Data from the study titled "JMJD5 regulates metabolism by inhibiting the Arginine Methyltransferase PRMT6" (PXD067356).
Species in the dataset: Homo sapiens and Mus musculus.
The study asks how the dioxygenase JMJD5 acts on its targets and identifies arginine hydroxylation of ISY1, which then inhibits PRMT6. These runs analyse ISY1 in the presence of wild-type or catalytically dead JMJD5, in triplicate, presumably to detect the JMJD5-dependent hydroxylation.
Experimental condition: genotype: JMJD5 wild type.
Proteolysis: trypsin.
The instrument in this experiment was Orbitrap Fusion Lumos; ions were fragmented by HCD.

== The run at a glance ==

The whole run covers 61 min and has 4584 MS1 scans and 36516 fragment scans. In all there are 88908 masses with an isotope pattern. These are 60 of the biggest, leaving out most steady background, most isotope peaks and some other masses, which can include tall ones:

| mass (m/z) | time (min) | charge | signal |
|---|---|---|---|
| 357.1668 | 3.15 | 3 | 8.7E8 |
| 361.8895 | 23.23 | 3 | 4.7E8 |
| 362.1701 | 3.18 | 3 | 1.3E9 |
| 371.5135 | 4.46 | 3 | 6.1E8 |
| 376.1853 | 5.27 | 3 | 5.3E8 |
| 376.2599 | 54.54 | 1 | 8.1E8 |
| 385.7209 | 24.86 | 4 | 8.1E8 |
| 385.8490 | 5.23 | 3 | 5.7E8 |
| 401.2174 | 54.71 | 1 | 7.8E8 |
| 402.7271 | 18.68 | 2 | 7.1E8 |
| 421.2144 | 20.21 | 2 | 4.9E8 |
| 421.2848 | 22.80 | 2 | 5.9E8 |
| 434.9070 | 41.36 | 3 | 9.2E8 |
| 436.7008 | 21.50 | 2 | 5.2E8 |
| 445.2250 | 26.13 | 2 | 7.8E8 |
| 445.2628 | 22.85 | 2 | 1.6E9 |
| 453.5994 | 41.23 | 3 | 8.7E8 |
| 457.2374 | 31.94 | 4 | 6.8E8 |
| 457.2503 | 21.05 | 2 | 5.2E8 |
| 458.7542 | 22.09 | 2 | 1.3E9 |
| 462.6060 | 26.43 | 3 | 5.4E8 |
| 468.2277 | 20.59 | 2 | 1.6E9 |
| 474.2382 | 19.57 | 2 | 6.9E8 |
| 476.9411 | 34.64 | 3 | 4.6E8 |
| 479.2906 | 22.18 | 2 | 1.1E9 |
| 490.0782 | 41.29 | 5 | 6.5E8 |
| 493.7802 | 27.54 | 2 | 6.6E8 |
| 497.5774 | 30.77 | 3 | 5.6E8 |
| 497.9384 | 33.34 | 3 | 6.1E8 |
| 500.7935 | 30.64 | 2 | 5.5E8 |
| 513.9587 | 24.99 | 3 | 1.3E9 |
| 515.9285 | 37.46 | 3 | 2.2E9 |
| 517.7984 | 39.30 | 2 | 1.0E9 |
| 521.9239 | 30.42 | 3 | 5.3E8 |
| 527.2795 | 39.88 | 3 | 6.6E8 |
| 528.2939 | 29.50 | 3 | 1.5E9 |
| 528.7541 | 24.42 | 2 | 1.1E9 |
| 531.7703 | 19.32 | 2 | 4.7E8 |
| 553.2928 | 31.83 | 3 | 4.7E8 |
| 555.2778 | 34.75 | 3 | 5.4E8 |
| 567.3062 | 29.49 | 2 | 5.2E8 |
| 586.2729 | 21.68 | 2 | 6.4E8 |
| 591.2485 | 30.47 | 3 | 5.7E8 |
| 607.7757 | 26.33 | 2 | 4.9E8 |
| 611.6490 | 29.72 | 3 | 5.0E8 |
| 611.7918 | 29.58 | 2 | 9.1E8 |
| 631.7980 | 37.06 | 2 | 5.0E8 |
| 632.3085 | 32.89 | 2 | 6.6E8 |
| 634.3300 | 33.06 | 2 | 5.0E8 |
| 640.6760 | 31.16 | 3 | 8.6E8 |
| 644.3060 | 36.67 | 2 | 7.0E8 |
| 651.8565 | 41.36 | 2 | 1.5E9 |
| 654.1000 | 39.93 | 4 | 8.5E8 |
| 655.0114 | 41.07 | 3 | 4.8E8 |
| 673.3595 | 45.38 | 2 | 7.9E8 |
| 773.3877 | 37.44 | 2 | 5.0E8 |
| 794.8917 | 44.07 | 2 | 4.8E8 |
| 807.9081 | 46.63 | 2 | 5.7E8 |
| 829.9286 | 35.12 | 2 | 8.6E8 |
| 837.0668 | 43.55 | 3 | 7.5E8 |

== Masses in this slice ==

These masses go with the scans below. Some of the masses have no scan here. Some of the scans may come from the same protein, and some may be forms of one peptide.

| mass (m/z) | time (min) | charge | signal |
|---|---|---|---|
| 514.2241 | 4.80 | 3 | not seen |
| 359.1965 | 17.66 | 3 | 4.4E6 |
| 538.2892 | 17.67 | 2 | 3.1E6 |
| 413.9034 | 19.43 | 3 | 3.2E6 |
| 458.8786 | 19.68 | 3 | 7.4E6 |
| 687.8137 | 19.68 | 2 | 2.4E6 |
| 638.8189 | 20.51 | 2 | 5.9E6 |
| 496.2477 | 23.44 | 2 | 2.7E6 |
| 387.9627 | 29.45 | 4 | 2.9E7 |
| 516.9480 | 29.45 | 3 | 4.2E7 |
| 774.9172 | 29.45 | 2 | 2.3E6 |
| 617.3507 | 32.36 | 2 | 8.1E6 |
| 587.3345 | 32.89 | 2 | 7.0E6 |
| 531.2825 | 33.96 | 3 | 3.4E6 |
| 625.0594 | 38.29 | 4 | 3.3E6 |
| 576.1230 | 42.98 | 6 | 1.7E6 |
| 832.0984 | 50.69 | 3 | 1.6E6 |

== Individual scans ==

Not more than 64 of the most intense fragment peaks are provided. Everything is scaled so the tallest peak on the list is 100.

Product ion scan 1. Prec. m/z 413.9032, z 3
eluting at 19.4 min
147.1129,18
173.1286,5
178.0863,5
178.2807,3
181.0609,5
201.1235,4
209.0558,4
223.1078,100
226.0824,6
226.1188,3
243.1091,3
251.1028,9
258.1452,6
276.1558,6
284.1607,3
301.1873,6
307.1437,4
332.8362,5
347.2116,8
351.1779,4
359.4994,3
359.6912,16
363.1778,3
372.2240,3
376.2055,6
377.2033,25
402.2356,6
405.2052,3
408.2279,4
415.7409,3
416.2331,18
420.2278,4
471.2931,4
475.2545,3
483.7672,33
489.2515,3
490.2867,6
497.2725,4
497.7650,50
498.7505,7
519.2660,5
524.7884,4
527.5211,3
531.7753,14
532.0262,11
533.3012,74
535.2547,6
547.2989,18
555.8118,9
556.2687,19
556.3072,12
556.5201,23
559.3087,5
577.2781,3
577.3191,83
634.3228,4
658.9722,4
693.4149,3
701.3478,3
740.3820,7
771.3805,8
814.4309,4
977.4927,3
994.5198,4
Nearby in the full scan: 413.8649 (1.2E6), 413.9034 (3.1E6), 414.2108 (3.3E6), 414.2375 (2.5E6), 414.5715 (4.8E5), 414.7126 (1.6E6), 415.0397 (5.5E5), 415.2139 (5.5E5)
Labelled peaks: y(1) +K (147.1129) | b(5)^2 (359.6912) | b(6)^2 +L (416.2331) | b(7) +Y (994.5198) | b(7)^2 (497.7650) | b(8)^2 +V (547.2989) | b(5)-17 (701.3478) | b(5)-17^2 (351.1779) | b(6)-17 (814.4309) | b(7)-17 (977.4927) | b(7)-17^2 (489.2515) | prec-17^3 (408.2279)
Interpretation: NRYQRLYVK 98%
Protein: Proline-rich protein 12 (PRR12, Q9ULL5)
Further peaks fit a co-eluting peptide: SYSITEK, 2+, precursor 414.21. Ions: b(2) (251.1028) | y(2) (276.1558) | y(3) (377.2033) | y(4) (490.2867) | y(5) (577.3191) | y(6) (740.3820)

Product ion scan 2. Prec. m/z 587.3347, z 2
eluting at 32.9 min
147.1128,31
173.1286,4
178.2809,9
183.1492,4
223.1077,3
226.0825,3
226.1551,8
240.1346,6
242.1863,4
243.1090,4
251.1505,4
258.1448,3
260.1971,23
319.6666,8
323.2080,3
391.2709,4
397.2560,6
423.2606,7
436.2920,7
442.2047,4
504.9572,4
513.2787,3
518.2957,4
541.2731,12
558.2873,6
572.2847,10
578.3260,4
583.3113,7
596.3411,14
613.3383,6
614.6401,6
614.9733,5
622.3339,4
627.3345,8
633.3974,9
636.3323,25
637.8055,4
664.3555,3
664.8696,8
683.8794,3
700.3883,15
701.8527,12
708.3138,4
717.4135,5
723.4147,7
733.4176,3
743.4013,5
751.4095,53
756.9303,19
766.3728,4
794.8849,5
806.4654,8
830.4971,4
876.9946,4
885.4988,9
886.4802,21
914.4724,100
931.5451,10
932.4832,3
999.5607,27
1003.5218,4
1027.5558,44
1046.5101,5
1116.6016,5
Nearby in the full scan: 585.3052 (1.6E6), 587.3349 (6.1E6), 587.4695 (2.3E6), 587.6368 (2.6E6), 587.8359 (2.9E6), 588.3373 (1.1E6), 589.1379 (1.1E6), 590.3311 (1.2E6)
Labelled peaks: y(1) +K (147.1128) | y(2) +I (260.1971) | y(3) +Y (423.2606) | y(5) +PL (633.3974) | b(4) (442.2047) | b(5) +V (541.2731) | b(6)^2 +P (319.6666) | b(7) +L (751.4095) | b(8) +Y (914.4724) | b(9) +I (1027.5558) | y(2)-18 (242.1863) | a(5) (513.2787) | a(7) (723.4147) | a(8) (886.4802) | a(9) (999.5607) | prec-18^2 (578.3260)
Interpretation: [-17.0265]-QSSRVPLYIK 99%
Protein: Cadherin-6 (CDH6, P55285)

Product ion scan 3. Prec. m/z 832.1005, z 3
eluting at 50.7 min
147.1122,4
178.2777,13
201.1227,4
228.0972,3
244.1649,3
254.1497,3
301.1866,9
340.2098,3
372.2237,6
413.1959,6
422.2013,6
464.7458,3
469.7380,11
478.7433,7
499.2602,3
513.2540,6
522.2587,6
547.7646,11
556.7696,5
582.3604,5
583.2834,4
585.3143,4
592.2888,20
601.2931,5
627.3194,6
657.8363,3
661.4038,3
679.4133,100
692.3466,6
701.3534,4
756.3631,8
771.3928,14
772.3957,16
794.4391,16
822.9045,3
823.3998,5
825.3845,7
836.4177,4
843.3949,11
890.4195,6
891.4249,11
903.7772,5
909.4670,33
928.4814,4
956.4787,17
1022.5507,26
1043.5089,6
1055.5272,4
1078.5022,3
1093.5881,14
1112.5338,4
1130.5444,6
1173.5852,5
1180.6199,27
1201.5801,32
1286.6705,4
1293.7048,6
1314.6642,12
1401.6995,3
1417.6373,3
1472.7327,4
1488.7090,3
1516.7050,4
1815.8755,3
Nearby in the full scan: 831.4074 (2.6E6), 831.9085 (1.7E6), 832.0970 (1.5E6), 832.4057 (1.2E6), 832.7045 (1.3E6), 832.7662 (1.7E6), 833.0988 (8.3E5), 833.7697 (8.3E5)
Labelled peaks: y(1) +K (147.1122) | y(2) +P (244.1649) | y(3) +G (301.1866) | y(4) +A (372.2237) | y(6) +PL (582.3604) | y(7) +P (679.4133) | y(7)^2 (340.2098) | y(8) +D (794.4391) | y(9) +D (909.4670) | y(10) +L (1022.5507) | y(11) +A (1093.5881) | y(12) +S (1180.6199) | y(13) +I (1293.7048) | b(4) (499.2602) | b(5) +Q (627.3194) | b(6) +E (756.3631) | b(7) +S (843.3949) | b(7)^2 (422.2013) | b(8) +I (956.4787) | b(8)^2 (478.7433) | b(9) +S (1043.5089) | b(9)^2 (522.2587) | b(10) +S (1130.5444) | b(11) +A (1201.5801) | b(11)^2 (601.2931) | b(12) +I (1314.6642) | b(12)^2 (657.8363) | b(13) +S (1401.6995) | b(13)^2 (701.3534) | b(14) +A (1472.7327) | b(17) +LDD (1815.8755) | b(7)-18 (825.3845) | b(7)-18^2 (413.1959) | b(8)-18^2 (469.7380) | b(9)-18^2 (513.2540) | b(10)-18 (1112.5338) | b(10)-18^2 (556.7696) | b(11)-18^2 (592.2888) | b(13)-18^2 (692.3466) | a(8) (928.4814) | a(11) (1173.5852) | a(12) (1286.6705) | internal SI (201.1227)
Interpretation: NRDLQESISSAISALDDPPLAGPK 99%
Protein: Proline-rich protein 12 (PRR12, Q9ULL5)

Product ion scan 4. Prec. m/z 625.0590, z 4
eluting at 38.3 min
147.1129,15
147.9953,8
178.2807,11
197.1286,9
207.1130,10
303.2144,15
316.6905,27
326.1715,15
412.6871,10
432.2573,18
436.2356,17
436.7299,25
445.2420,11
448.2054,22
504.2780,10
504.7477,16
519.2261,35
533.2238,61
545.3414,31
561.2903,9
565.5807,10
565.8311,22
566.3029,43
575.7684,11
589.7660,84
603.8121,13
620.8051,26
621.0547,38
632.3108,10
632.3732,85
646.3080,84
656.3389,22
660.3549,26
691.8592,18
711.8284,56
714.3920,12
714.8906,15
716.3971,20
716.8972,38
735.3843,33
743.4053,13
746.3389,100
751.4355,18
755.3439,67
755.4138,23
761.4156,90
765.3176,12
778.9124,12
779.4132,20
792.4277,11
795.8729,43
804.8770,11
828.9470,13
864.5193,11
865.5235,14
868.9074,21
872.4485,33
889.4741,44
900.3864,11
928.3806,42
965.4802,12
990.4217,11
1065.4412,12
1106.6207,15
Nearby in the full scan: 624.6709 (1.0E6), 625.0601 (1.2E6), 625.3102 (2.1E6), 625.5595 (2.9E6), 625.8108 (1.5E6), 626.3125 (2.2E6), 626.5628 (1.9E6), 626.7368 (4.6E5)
Labelled peaks: y(1) +K (147.1129) | y(2) +R (303.2144) | y(3) +E (432.2573) | y(4) +L (545.3414) | y(5) +S (632.3732) | y(5)^2 (316.6905) | y(6) +E (761.4156) | y(7) +Q (889.4741) | y(7)^2 (445.2420) | y(10)^2 +MSV (603.8121) | y(11)^2 +L (660.3549) | y(12)^2 +L (716.8972) | b(6) (765.3176) | b(7) +Y (928.3806) | b(8) +H (1065.4412) | b(8)^2 (533.2238) | b(9)^2 +L (589.7660) | b(10)^2 +L (646.3080) | b(11)^2 +M (711.8284) | b(12)^2 +S (755.3439) | b(13)^2 +V (804.8770) | b(14)^2 +Q (868.9074) | y(6)-18 (743.4053) | y(7)-17 (872.4485) | y(7)-18^2 (436.2356) | y(7)-17^2 (436.7299) | b(12)-18^2 (746.3389) | b(13)-18^2 (795.8729) | a(7) (900.3864) | prec-17^4 (620.8051) | prec-17^4 iso1 (621.0547)
Interpretation: YERDSNYHLLMSVQESLERK 99%
Protein: Glutamate dehydrogenase 1, mitochondrial (GLUD1, P00367)

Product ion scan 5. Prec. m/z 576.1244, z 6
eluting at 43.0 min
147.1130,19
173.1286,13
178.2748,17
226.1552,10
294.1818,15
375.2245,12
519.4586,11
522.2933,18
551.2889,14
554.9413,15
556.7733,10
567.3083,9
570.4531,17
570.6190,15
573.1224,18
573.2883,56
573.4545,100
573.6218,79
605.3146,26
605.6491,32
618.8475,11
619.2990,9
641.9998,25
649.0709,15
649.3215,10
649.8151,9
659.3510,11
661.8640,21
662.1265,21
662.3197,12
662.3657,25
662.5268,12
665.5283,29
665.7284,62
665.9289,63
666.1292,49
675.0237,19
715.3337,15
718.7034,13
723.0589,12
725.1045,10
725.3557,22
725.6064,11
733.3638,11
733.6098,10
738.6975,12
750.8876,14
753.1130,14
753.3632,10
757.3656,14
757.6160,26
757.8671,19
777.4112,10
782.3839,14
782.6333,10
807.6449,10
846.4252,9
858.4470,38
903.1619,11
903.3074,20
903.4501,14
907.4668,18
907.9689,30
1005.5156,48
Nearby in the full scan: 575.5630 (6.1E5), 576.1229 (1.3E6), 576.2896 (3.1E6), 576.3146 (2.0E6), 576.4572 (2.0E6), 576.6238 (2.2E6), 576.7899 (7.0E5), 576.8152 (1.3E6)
Labelled peaks: y(1) +K (147.1130) | y(3) +VE (375.2245) | y(4) +F (522.2933) | y(5) +H (659.3510) | y(9)^2 (551.2889) | y(16)^3 (641.9998) | y(17)^3 +V (675.0237) | y(18)^3 +M (718.7034) | b(2) +KP (226.1552) | b(10)^2 (556.7733) | b(11)^2 +W (649.8151) | b(12)^2 +M (715.3337) | b(19)^3 (738.6975) | prec-18^6 (573.1224) | prec-17^6 (573.2883) | prec-17^6 iso1 (573.4545) | prec-17^6 iso2 (573.6218)
Interpretation: KPTVEGFTHDWMVFVRGPEHSNIQHFVEK 90%
Protein: Protein AF-9 (MLLT3, P42568)

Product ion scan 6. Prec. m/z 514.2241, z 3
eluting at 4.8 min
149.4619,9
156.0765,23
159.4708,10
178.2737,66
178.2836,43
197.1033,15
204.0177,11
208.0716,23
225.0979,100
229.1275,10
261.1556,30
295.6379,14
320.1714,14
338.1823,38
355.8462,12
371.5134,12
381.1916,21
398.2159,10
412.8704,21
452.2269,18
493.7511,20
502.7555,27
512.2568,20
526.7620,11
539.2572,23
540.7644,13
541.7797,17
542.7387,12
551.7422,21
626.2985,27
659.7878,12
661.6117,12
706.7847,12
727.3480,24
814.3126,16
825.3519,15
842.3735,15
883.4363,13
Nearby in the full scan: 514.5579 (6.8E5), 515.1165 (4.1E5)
Labelled peaks: y(2) +NK (261.1556) | y(3) +H (398.2159) | y(4) +N (512.2568) | y(5) +N (626.2985) | y(6) +T (727.3480) | y(7) +D (842.3735) | b(2) +SH (225.0979) | b(3) +L (338.1823) | b(4) +N (452.2269) | b(5) +S (539.2572) | b(7) +C[+57.0215]D (814.3126) | y(3)-17 (381.1916) | y(7)-17 (825.3519) | b(3)-18 (320.1714) | a(2) (197.1033)
Interpretation: SHLNSC[+57.0215]DTNNHNK 99%
Protein: Homeodomain-interacting protein kinase 3 (HIPK3, Q9H422)

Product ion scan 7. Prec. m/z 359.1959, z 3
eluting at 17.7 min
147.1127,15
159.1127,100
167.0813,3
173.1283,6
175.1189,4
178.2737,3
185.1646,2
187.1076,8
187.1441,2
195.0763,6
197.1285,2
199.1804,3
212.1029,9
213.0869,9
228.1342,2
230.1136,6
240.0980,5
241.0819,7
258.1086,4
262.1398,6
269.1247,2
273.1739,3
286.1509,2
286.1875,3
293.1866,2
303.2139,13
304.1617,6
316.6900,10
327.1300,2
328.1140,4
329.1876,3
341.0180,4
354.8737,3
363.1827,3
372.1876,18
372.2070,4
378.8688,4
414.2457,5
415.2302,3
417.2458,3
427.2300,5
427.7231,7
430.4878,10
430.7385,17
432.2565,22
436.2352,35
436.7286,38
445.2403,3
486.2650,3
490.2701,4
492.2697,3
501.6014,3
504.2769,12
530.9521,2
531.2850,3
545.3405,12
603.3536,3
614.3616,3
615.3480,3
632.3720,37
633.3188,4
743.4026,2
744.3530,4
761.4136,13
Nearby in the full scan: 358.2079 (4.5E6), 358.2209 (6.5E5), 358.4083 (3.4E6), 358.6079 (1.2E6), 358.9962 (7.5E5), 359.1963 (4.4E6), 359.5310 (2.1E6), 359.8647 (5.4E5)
Against scan 4, this peptide measures about 1421.64 Da lighter. Shared peaks include that scan's y(1), y(2), y(3), y(4), y(5), y(5)^2, y(6) and y(7)^2.
Labelled peaks: y(1) +K (147.1127) | y(2) +R (303.2139) | y(3) +E (432.2565) | y(4) +L (545.3405) | y(4)^2 (273.1739) | y(5) +S (632.3720) | y(5)^2 (316.6900) | y(6) +E (761.4136) | y(7)^2 +Q (445.2403) | b(2) +SV (187.1076) | y(2)-17 (286.1875) | y(3)-18 (414.2457) | y(3)-17 (415.2302) | y(5)-18 (614.3616) | y(5)-17 (615.3480) | y(6)-18 (743.4026) | y(6)-18^2 (372.2070) | y(7)-18^2 (436.2352) | y(7)-17^2 (436.7286) | y(8)-17^2 (486.2650) | a(2) (159.1127) | internal VQ (228.1342) | internal QE-28 (230.1136) | internal QE-18 (240.0980) | internal QE (258.1086) | internal ER (286.1509)
Interpretation: SVQESLERK 99%
Protein: Glutamate dehydrogenase 1, mitochondrial (GLUD1, P00367) (or a close relative)

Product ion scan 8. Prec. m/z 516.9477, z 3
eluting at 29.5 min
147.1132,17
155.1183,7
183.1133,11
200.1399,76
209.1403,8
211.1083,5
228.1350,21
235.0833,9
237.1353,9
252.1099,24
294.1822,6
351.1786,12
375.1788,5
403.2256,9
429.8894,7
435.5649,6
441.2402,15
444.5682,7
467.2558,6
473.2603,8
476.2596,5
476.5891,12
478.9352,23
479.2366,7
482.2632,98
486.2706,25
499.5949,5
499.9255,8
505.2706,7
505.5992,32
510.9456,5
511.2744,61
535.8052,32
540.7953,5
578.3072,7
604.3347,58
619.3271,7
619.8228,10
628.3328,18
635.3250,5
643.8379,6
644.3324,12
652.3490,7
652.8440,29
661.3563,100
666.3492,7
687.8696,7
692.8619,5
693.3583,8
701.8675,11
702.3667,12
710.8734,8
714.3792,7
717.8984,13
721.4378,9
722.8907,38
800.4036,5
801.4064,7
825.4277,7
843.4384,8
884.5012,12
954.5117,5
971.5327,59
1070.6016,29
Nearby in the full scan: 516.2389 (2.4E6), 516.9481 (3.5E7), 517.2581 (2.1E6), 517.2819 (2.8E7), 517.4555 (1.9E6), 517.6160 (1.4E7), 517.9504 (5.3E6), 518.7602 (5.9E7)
Labelled peaks: y(1) +K (147.1132) | y(2) +F (294.1822) | y(6) (721.4378) | y(7) +Y (884.5012) | y(8) +S (971.5327) | y(8)^2 (486.2706) | y(9) +V (1070.6016) | y(9)^2 (535.8052) | y(10)^2 +H (604.3347) | y(10)^3 (403.2256) | y(11)^2 +N (661.3563) | y(11)^3 (441.2402) | y(12)^2 +L (717.8984) | y(12)^3 (478.9352) | b(2) +NL (228.1350) | b(4) +NH (479.2366) | b(5) +V (578.3072) | b(11)^2 (628.3328) | b(12)^2 +F (701.8675) | y(8)-17 (954.5117) | y(11)-18^2 (652.3490) | y(11)-17^2 (652.8440) | b(2)-17 (211.1083) | b(11)-18^2 (619.3271) | b(11)-17^2 (619.8228) | b(12)-18^2 (692.8619) | b(12)-17^2 (693.3583) | a(2) (200.1399) | prec-18^3 (510.9456) | prec-17^3 (511.2744) | internal HV-28 (209.1403) | internal HV (237.1353) | internal NH (252.1099) | internal NHV (351.1786) | b(12)^2 iso1 (702.3667)
Interpretation: NLNHVSYGRLTFK 99%
Protein: Glutamate dehydrogenase 1, mitochondrial (GLUD1, P00367) (or a close relative)

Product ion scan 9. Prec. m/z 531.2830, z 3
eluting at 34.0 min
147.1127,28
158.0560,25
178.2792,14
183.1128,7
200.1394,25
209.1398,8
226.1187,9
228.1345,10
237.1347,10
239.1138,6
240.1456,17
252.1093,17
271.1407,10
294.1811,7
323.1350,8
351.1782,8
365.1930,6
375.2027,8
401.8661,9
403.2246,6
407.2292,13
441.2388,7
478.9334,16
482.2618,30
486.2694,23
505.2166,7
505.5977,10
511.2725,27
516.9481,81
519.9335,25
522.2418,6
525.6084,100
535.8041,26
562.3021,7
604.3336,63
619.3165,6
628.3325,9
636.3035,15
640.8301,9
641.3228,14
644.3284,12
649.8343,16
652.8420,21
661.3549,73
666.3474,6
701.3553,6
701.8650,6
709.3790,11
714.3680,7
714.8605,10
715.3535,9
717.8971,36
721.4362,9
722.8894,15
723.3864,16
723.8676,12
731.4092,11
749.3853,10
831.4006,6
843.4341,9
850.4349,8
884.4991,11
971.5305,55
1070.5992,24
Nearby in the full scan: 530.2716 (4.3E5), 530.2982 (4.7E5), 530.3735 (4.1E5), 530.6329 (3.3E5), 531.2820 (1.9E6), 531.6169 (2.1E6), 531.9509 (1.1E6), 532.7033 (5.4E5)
Relative to scan 8, this peptide measures about 43.01 Da heavier. The peaks in common include that scan's y(9), y(9)^2, y(10)^2, y(10)^3, y(11)^2, y(11)^3, y(12)^2 and y(12)^3. Moved by the same mass, divided by the ion's charge: scan 8's b(2) to 271.1407, b(4) to 522.2418, b(11)^2 to 649.8343.
Labelled peaks: y(1) +K (147.1127) | y(2) +F (294.1811) | y(6) (721.4362) | y(7) +Y (884.4991) | y(8) +S (971.5305) | y(8)^2 (486.2694) | y(9) +V (1070.5992) | y(9)^2 (535.8041) | y(10)^2 +H (604.3336) | y(10)^3 (403.2246) | y(11)^2 +N (661.3549) | y(11)^3 (441.2388) | y(12)^2 +L (717.8971) | y(12)^3 (478.9334) | b(1) +[+43.0058]-N (158.0560) | b(2) +L (271.1407) | b(4) +NH (522.2418) | b(11)^2 (649.8343) | y(11)-17^2 (652.8420) | y(12)-17^2 (709.3790) | b(4)-17 (505.2166) | b(11)-18^2 (640.8301) | b(11)-17^2 (641.3228) | b(12)-18^2 (714.3680) | b(12)-17^2 (714.8605) | prec-17^3 (525.6084) | internal LN-28 (200.1394) | internal HV-28 (209.1398) | internal LN (228.1345) | internal HV (237.1347) | internal NH (252.1093) | internal NHV (351.1782) | internal LNH (365.1930)
Interpretation: [+43.0058]-NLNHVSYGRLTFK 85%
Protein: Glutamate dehydrogenase 1, mitochondrial (GLUD1, P00367) (or a close relative)

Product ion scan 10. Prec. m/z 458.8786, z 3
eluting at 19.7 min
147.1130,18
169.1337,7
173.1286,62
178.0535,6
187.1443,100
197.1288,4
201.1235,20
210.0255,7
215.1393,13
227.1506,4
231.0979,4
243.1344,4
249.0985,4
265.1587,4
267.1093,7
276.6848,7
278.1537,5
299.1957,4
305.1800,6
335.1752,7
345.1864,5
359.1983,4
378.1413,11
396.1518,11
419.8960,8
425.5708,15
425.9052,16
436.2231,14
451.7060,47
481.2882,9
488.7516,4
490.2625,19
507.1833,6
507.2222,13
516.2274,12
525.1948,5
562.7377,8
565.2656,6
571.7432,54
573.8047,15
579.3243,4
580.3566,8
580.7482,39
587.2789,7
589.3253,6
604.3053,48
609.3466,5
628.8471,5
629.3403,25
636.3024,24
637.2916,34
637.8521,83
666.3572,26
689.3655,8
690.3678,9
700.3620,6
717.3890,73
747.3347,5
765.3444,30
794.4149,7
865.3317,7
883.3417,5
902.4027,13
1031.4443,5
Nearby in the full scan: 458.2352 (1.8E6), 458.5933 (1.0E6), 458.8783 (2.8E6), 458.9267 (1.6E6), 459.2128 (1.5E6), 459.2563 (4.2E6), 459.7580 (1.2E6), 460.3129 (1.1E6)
Labelled peaks: y(1) +K (147.1130) | y(2) +M (278.1537) | y(3) +G (335.1752) | y(4) +T (436.2231) | y(5) +E (565.2656) | y(6) +A (636.3024) | y(7) +E (765.3444) | y(8) +H (902.4027) | y(8)^2 (451.7060) | y(9) +E (1031.4443) | y(9)^2 (516.2274) | y(10)^2 +E (580.7482) | y(11)^2 +L (637.2916) | b(2) +TL (215.1393) | y(7)-18 (747.3347) | y(9)-18^2 (507.2222) | y(10)-18^2 (571.7432) | b(2)-18 (197.1288) | a(2) (187.1443) | internal ET (231.0979) | internal LE (243.1344) | internal EH-18 (249.0985) | internal EH (267.1093) | internal EEH-18 (378.1413) | internal EEH (396.1518) | internal EEHE (525.1948)
Interpretation: TLEEHEAETGMK 99%
Protein: Homeodomain-interacting protein kinase 3 (HIPK3, Q9H422)
Further peaks fit a co-eluting peptide: VPRQVQSFREK, 3+, precursor 458.59. Ions: b(4) (481.2882) | y(4) (579.3243) | b(5) (580.3566) | y(5) (666.3572) | y(6) (794.4149)

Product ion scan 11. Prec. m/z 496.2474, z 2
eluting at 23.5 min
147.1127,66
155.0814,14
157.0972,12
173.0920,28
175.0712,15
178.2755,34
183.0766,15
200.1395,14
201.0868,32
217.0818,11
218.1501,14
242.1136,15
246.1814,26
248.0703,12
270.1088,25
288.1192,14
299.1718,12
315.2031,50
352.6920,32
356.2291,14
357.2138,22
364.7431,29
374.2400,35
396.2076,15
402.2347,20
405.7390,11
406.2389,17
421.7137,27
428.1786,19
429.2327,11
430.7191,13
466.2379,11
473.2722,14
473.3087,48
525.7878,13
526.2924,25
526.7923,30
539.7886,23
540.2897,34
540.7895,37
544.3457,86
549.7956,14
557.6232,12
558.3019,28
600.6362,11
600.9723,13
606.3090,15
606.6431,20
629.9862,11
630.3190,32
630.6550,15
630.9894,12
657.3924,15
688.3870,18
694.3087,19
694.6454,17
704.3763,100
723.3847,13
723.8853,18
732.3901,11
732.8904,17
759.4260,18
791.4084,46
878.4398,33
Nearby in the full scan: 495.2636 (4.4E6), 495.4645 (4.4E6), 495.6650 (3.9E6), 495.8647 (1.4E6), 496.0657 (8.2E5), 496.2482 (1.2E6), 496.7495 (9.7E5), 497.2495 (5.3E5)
Labelled peaks: y(1) +K (147.1127) | y(2) +V (246.1814) | y(3) +Q (374.2400) | y(4) +V (473.3087) | y(5) +A (544.3457) | y(6) +C[+57.0215] (704.3763) | y(6)^2 (352.6920) | y(7) +S (791.4084) | y(7)^2 (396.2076) | y(8) +S (878.4398) | b(2) +[+42.0106]-AS (201.0868) | b(3) +S (288.1192) | y(3)-18 (356.2291) | y(3)-17 (357.2138) | y(8)-18^2 (430.7191) | b(2)-18 (183.0766) | b(3)-18 (270.1088) | a(2) (173.0920) | internal SS (175.0712) | internal SC[+57.0215] (248.0703) | internal AVQ (299.1718)
Interpretation: [+42.0106]-ASSC[+57.0215]AVQVK 99%
Protein: Protein AF-9 (MLLT3, P42568)
Further peaks fit a co-eluting peptide: RLQQQRMHPSLSHSEALASPAK, 5+, precursor 495.26. Ions: y(2) (218.1501) | y(3) (315.2031) | y(4) (402.2347) | y(5) (473.2722) | y(7) (657.3924)

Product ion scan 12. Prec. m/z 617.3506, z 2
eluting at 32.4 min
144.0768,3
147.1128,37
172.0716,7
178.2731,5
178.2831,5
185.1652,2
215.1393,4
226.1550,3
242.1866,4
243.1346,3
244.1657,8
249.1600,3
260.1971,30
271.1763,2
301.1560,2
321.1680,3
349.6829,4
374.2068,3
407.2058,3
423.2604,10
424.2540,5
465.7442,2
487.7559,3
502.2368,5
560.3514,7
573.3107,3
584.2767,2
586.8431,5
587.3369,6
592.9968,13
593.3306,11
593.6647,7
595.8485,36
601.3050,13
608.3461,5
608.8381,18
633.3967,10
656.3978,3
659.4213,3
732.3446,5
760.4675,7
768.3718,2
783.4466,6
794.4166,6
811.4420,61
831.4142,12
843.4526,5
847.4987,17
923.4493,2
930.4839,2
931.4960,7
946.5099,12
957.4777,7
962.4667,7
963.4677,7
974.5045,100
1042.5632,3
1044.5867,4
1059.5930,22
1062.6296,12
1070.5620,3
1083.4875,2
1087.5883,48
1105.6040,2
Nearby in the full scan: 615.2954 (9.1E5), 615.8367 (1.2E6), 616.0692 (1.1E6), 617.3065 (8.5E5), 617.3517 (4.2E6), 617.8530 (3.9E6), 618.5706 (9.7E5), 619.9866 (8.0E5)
Relative to scan 2, the neutral mass is about 60.03 Da heavier. The peaks in common include scan 2's y(1), y(2), y(3) and y(5). Moved by the same mass, divided by the ion's charge: that scan's b(4) to 502.2368, b(5) to 601.3050, b(6)^2 to 349.6829, b(7) to 811.4420, b(8) to 974.5045.
Labelled peaks: y(1) +K (147.1128) | y(2) +I (260.1971) | y(3) +Y (423.2604) | y(5) +PL (633.3967) | y(9) (1062.6296) | b(1) +[+43.0058]-Q (172.0716) | b(4) +SSR (502.2368) | b(5) +V (601.3050) | b(5)^2 (301.1560) | b(6)^2 +P (349.6829) | b(7) +L (811.4420) | b(8) +Y (974.5045) | b(8)^2 (487.7559) | b(9) +I (1087.5883) | y(2)-18 (242.1866) | b(5)-17 (584.2767) | b(7)-17 (794.4166) | b(8)-17 (957.4777) | b(9)-17 (1070.5620) | a(1) (144.0768) | a(5) (573.3107) | a(7) (783.4466) | a(8) (946.5099) | a(9) (1059.5930) | prec-18^2 (608.3461) | prec-17^2 (608.8381) | internal PLY (374.2068)
Interpretation: [+43.0058]-QSSRVPLYIK 85%
Protein: Cadherin-6 (CDH6, P55285)

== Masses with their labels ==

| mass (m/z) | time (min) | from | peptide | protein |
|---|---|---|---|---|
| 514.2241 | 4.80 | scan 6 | SHLNSC[+57.0215]DTNNHNK | HIPK3 |
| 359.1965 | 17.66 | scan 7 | SVQESLERK | GLUD1 (or a close relative) |
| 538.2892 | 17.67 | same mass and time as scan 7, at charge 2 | SVQESLERK | GLUD1 (or a close relative) |
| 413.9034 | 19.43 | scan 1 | NRYQRLYVK | PRR12 |
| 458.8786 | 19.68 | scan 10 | TLEEHEAETGMK | HIPK3 |
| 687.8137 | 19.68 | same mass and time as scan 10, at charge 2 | TLEEHEAETGMK | HIPK3 |
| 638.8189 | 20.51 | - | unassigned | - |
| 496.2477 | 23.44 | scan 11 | [+42.0106]-ASSC[+57.0215]AVQVK | MLLT3 |
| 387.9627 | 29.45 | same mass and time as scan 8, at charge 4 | NLNHVSYGRLTFK | GLUD1 (or a close relative) |
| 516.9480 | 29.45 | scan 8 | NLNHVSYGRLTFK | GLUD1 (or a close relative) |
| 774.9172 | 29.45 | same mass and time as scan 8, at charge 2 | NLNHVSYGRLTFK | GLUD1 (or a close relative) |
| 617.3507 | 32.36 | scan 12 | [+43.0058]-QSSRVPLYIK | CDH6 |
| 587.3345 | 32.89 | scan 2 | [-17.0265]-QSSRVPLYIK | CDH6 |
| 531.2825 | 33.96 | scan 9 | [+43.0058]-NLNHVSYGRLTFK | GLUD1 (or a close relative) |
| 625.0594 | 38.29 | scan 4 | YERDSNYHLLMSVQESLERK | GLUD1 |
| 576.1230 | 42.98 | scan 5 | KPTVEGFTHDWMVFVRGPEHSNIQHFVEK | MLLT3 |
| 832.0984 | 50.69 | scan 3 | NRDLQESISSAISALDDPPLAGPK | PRR12 |

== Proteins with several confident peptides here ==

- Scans 1 and 3: 2 peptides of Proline-rich protein 12 (PRR12, Q9ULL5). These scans cover residues 1391-1414 and 1640-1648 of its 2036 residues.
- Scans 4, 7, 8 and 9: 3 peptides of Glutamate dehydrogenase 1, mitochondrial (GLUD1, P00367). These scans cover residues 445-477 of its 558 residues. 2 of the peptides could also come from a close relative.
- Scans 5 and 11: 2 peptides of Protein AF-9 (MLLT3, P42568). These scans cover residues 2-10 and 22-50 of its 568 residues.
- Scans 6 and 10: 2 peptides of Homeodomain-interacting protein kinase 3 (HIPK3, Q9H422). These scans cover residues 448-459 and 551-563 of its 1215 residues.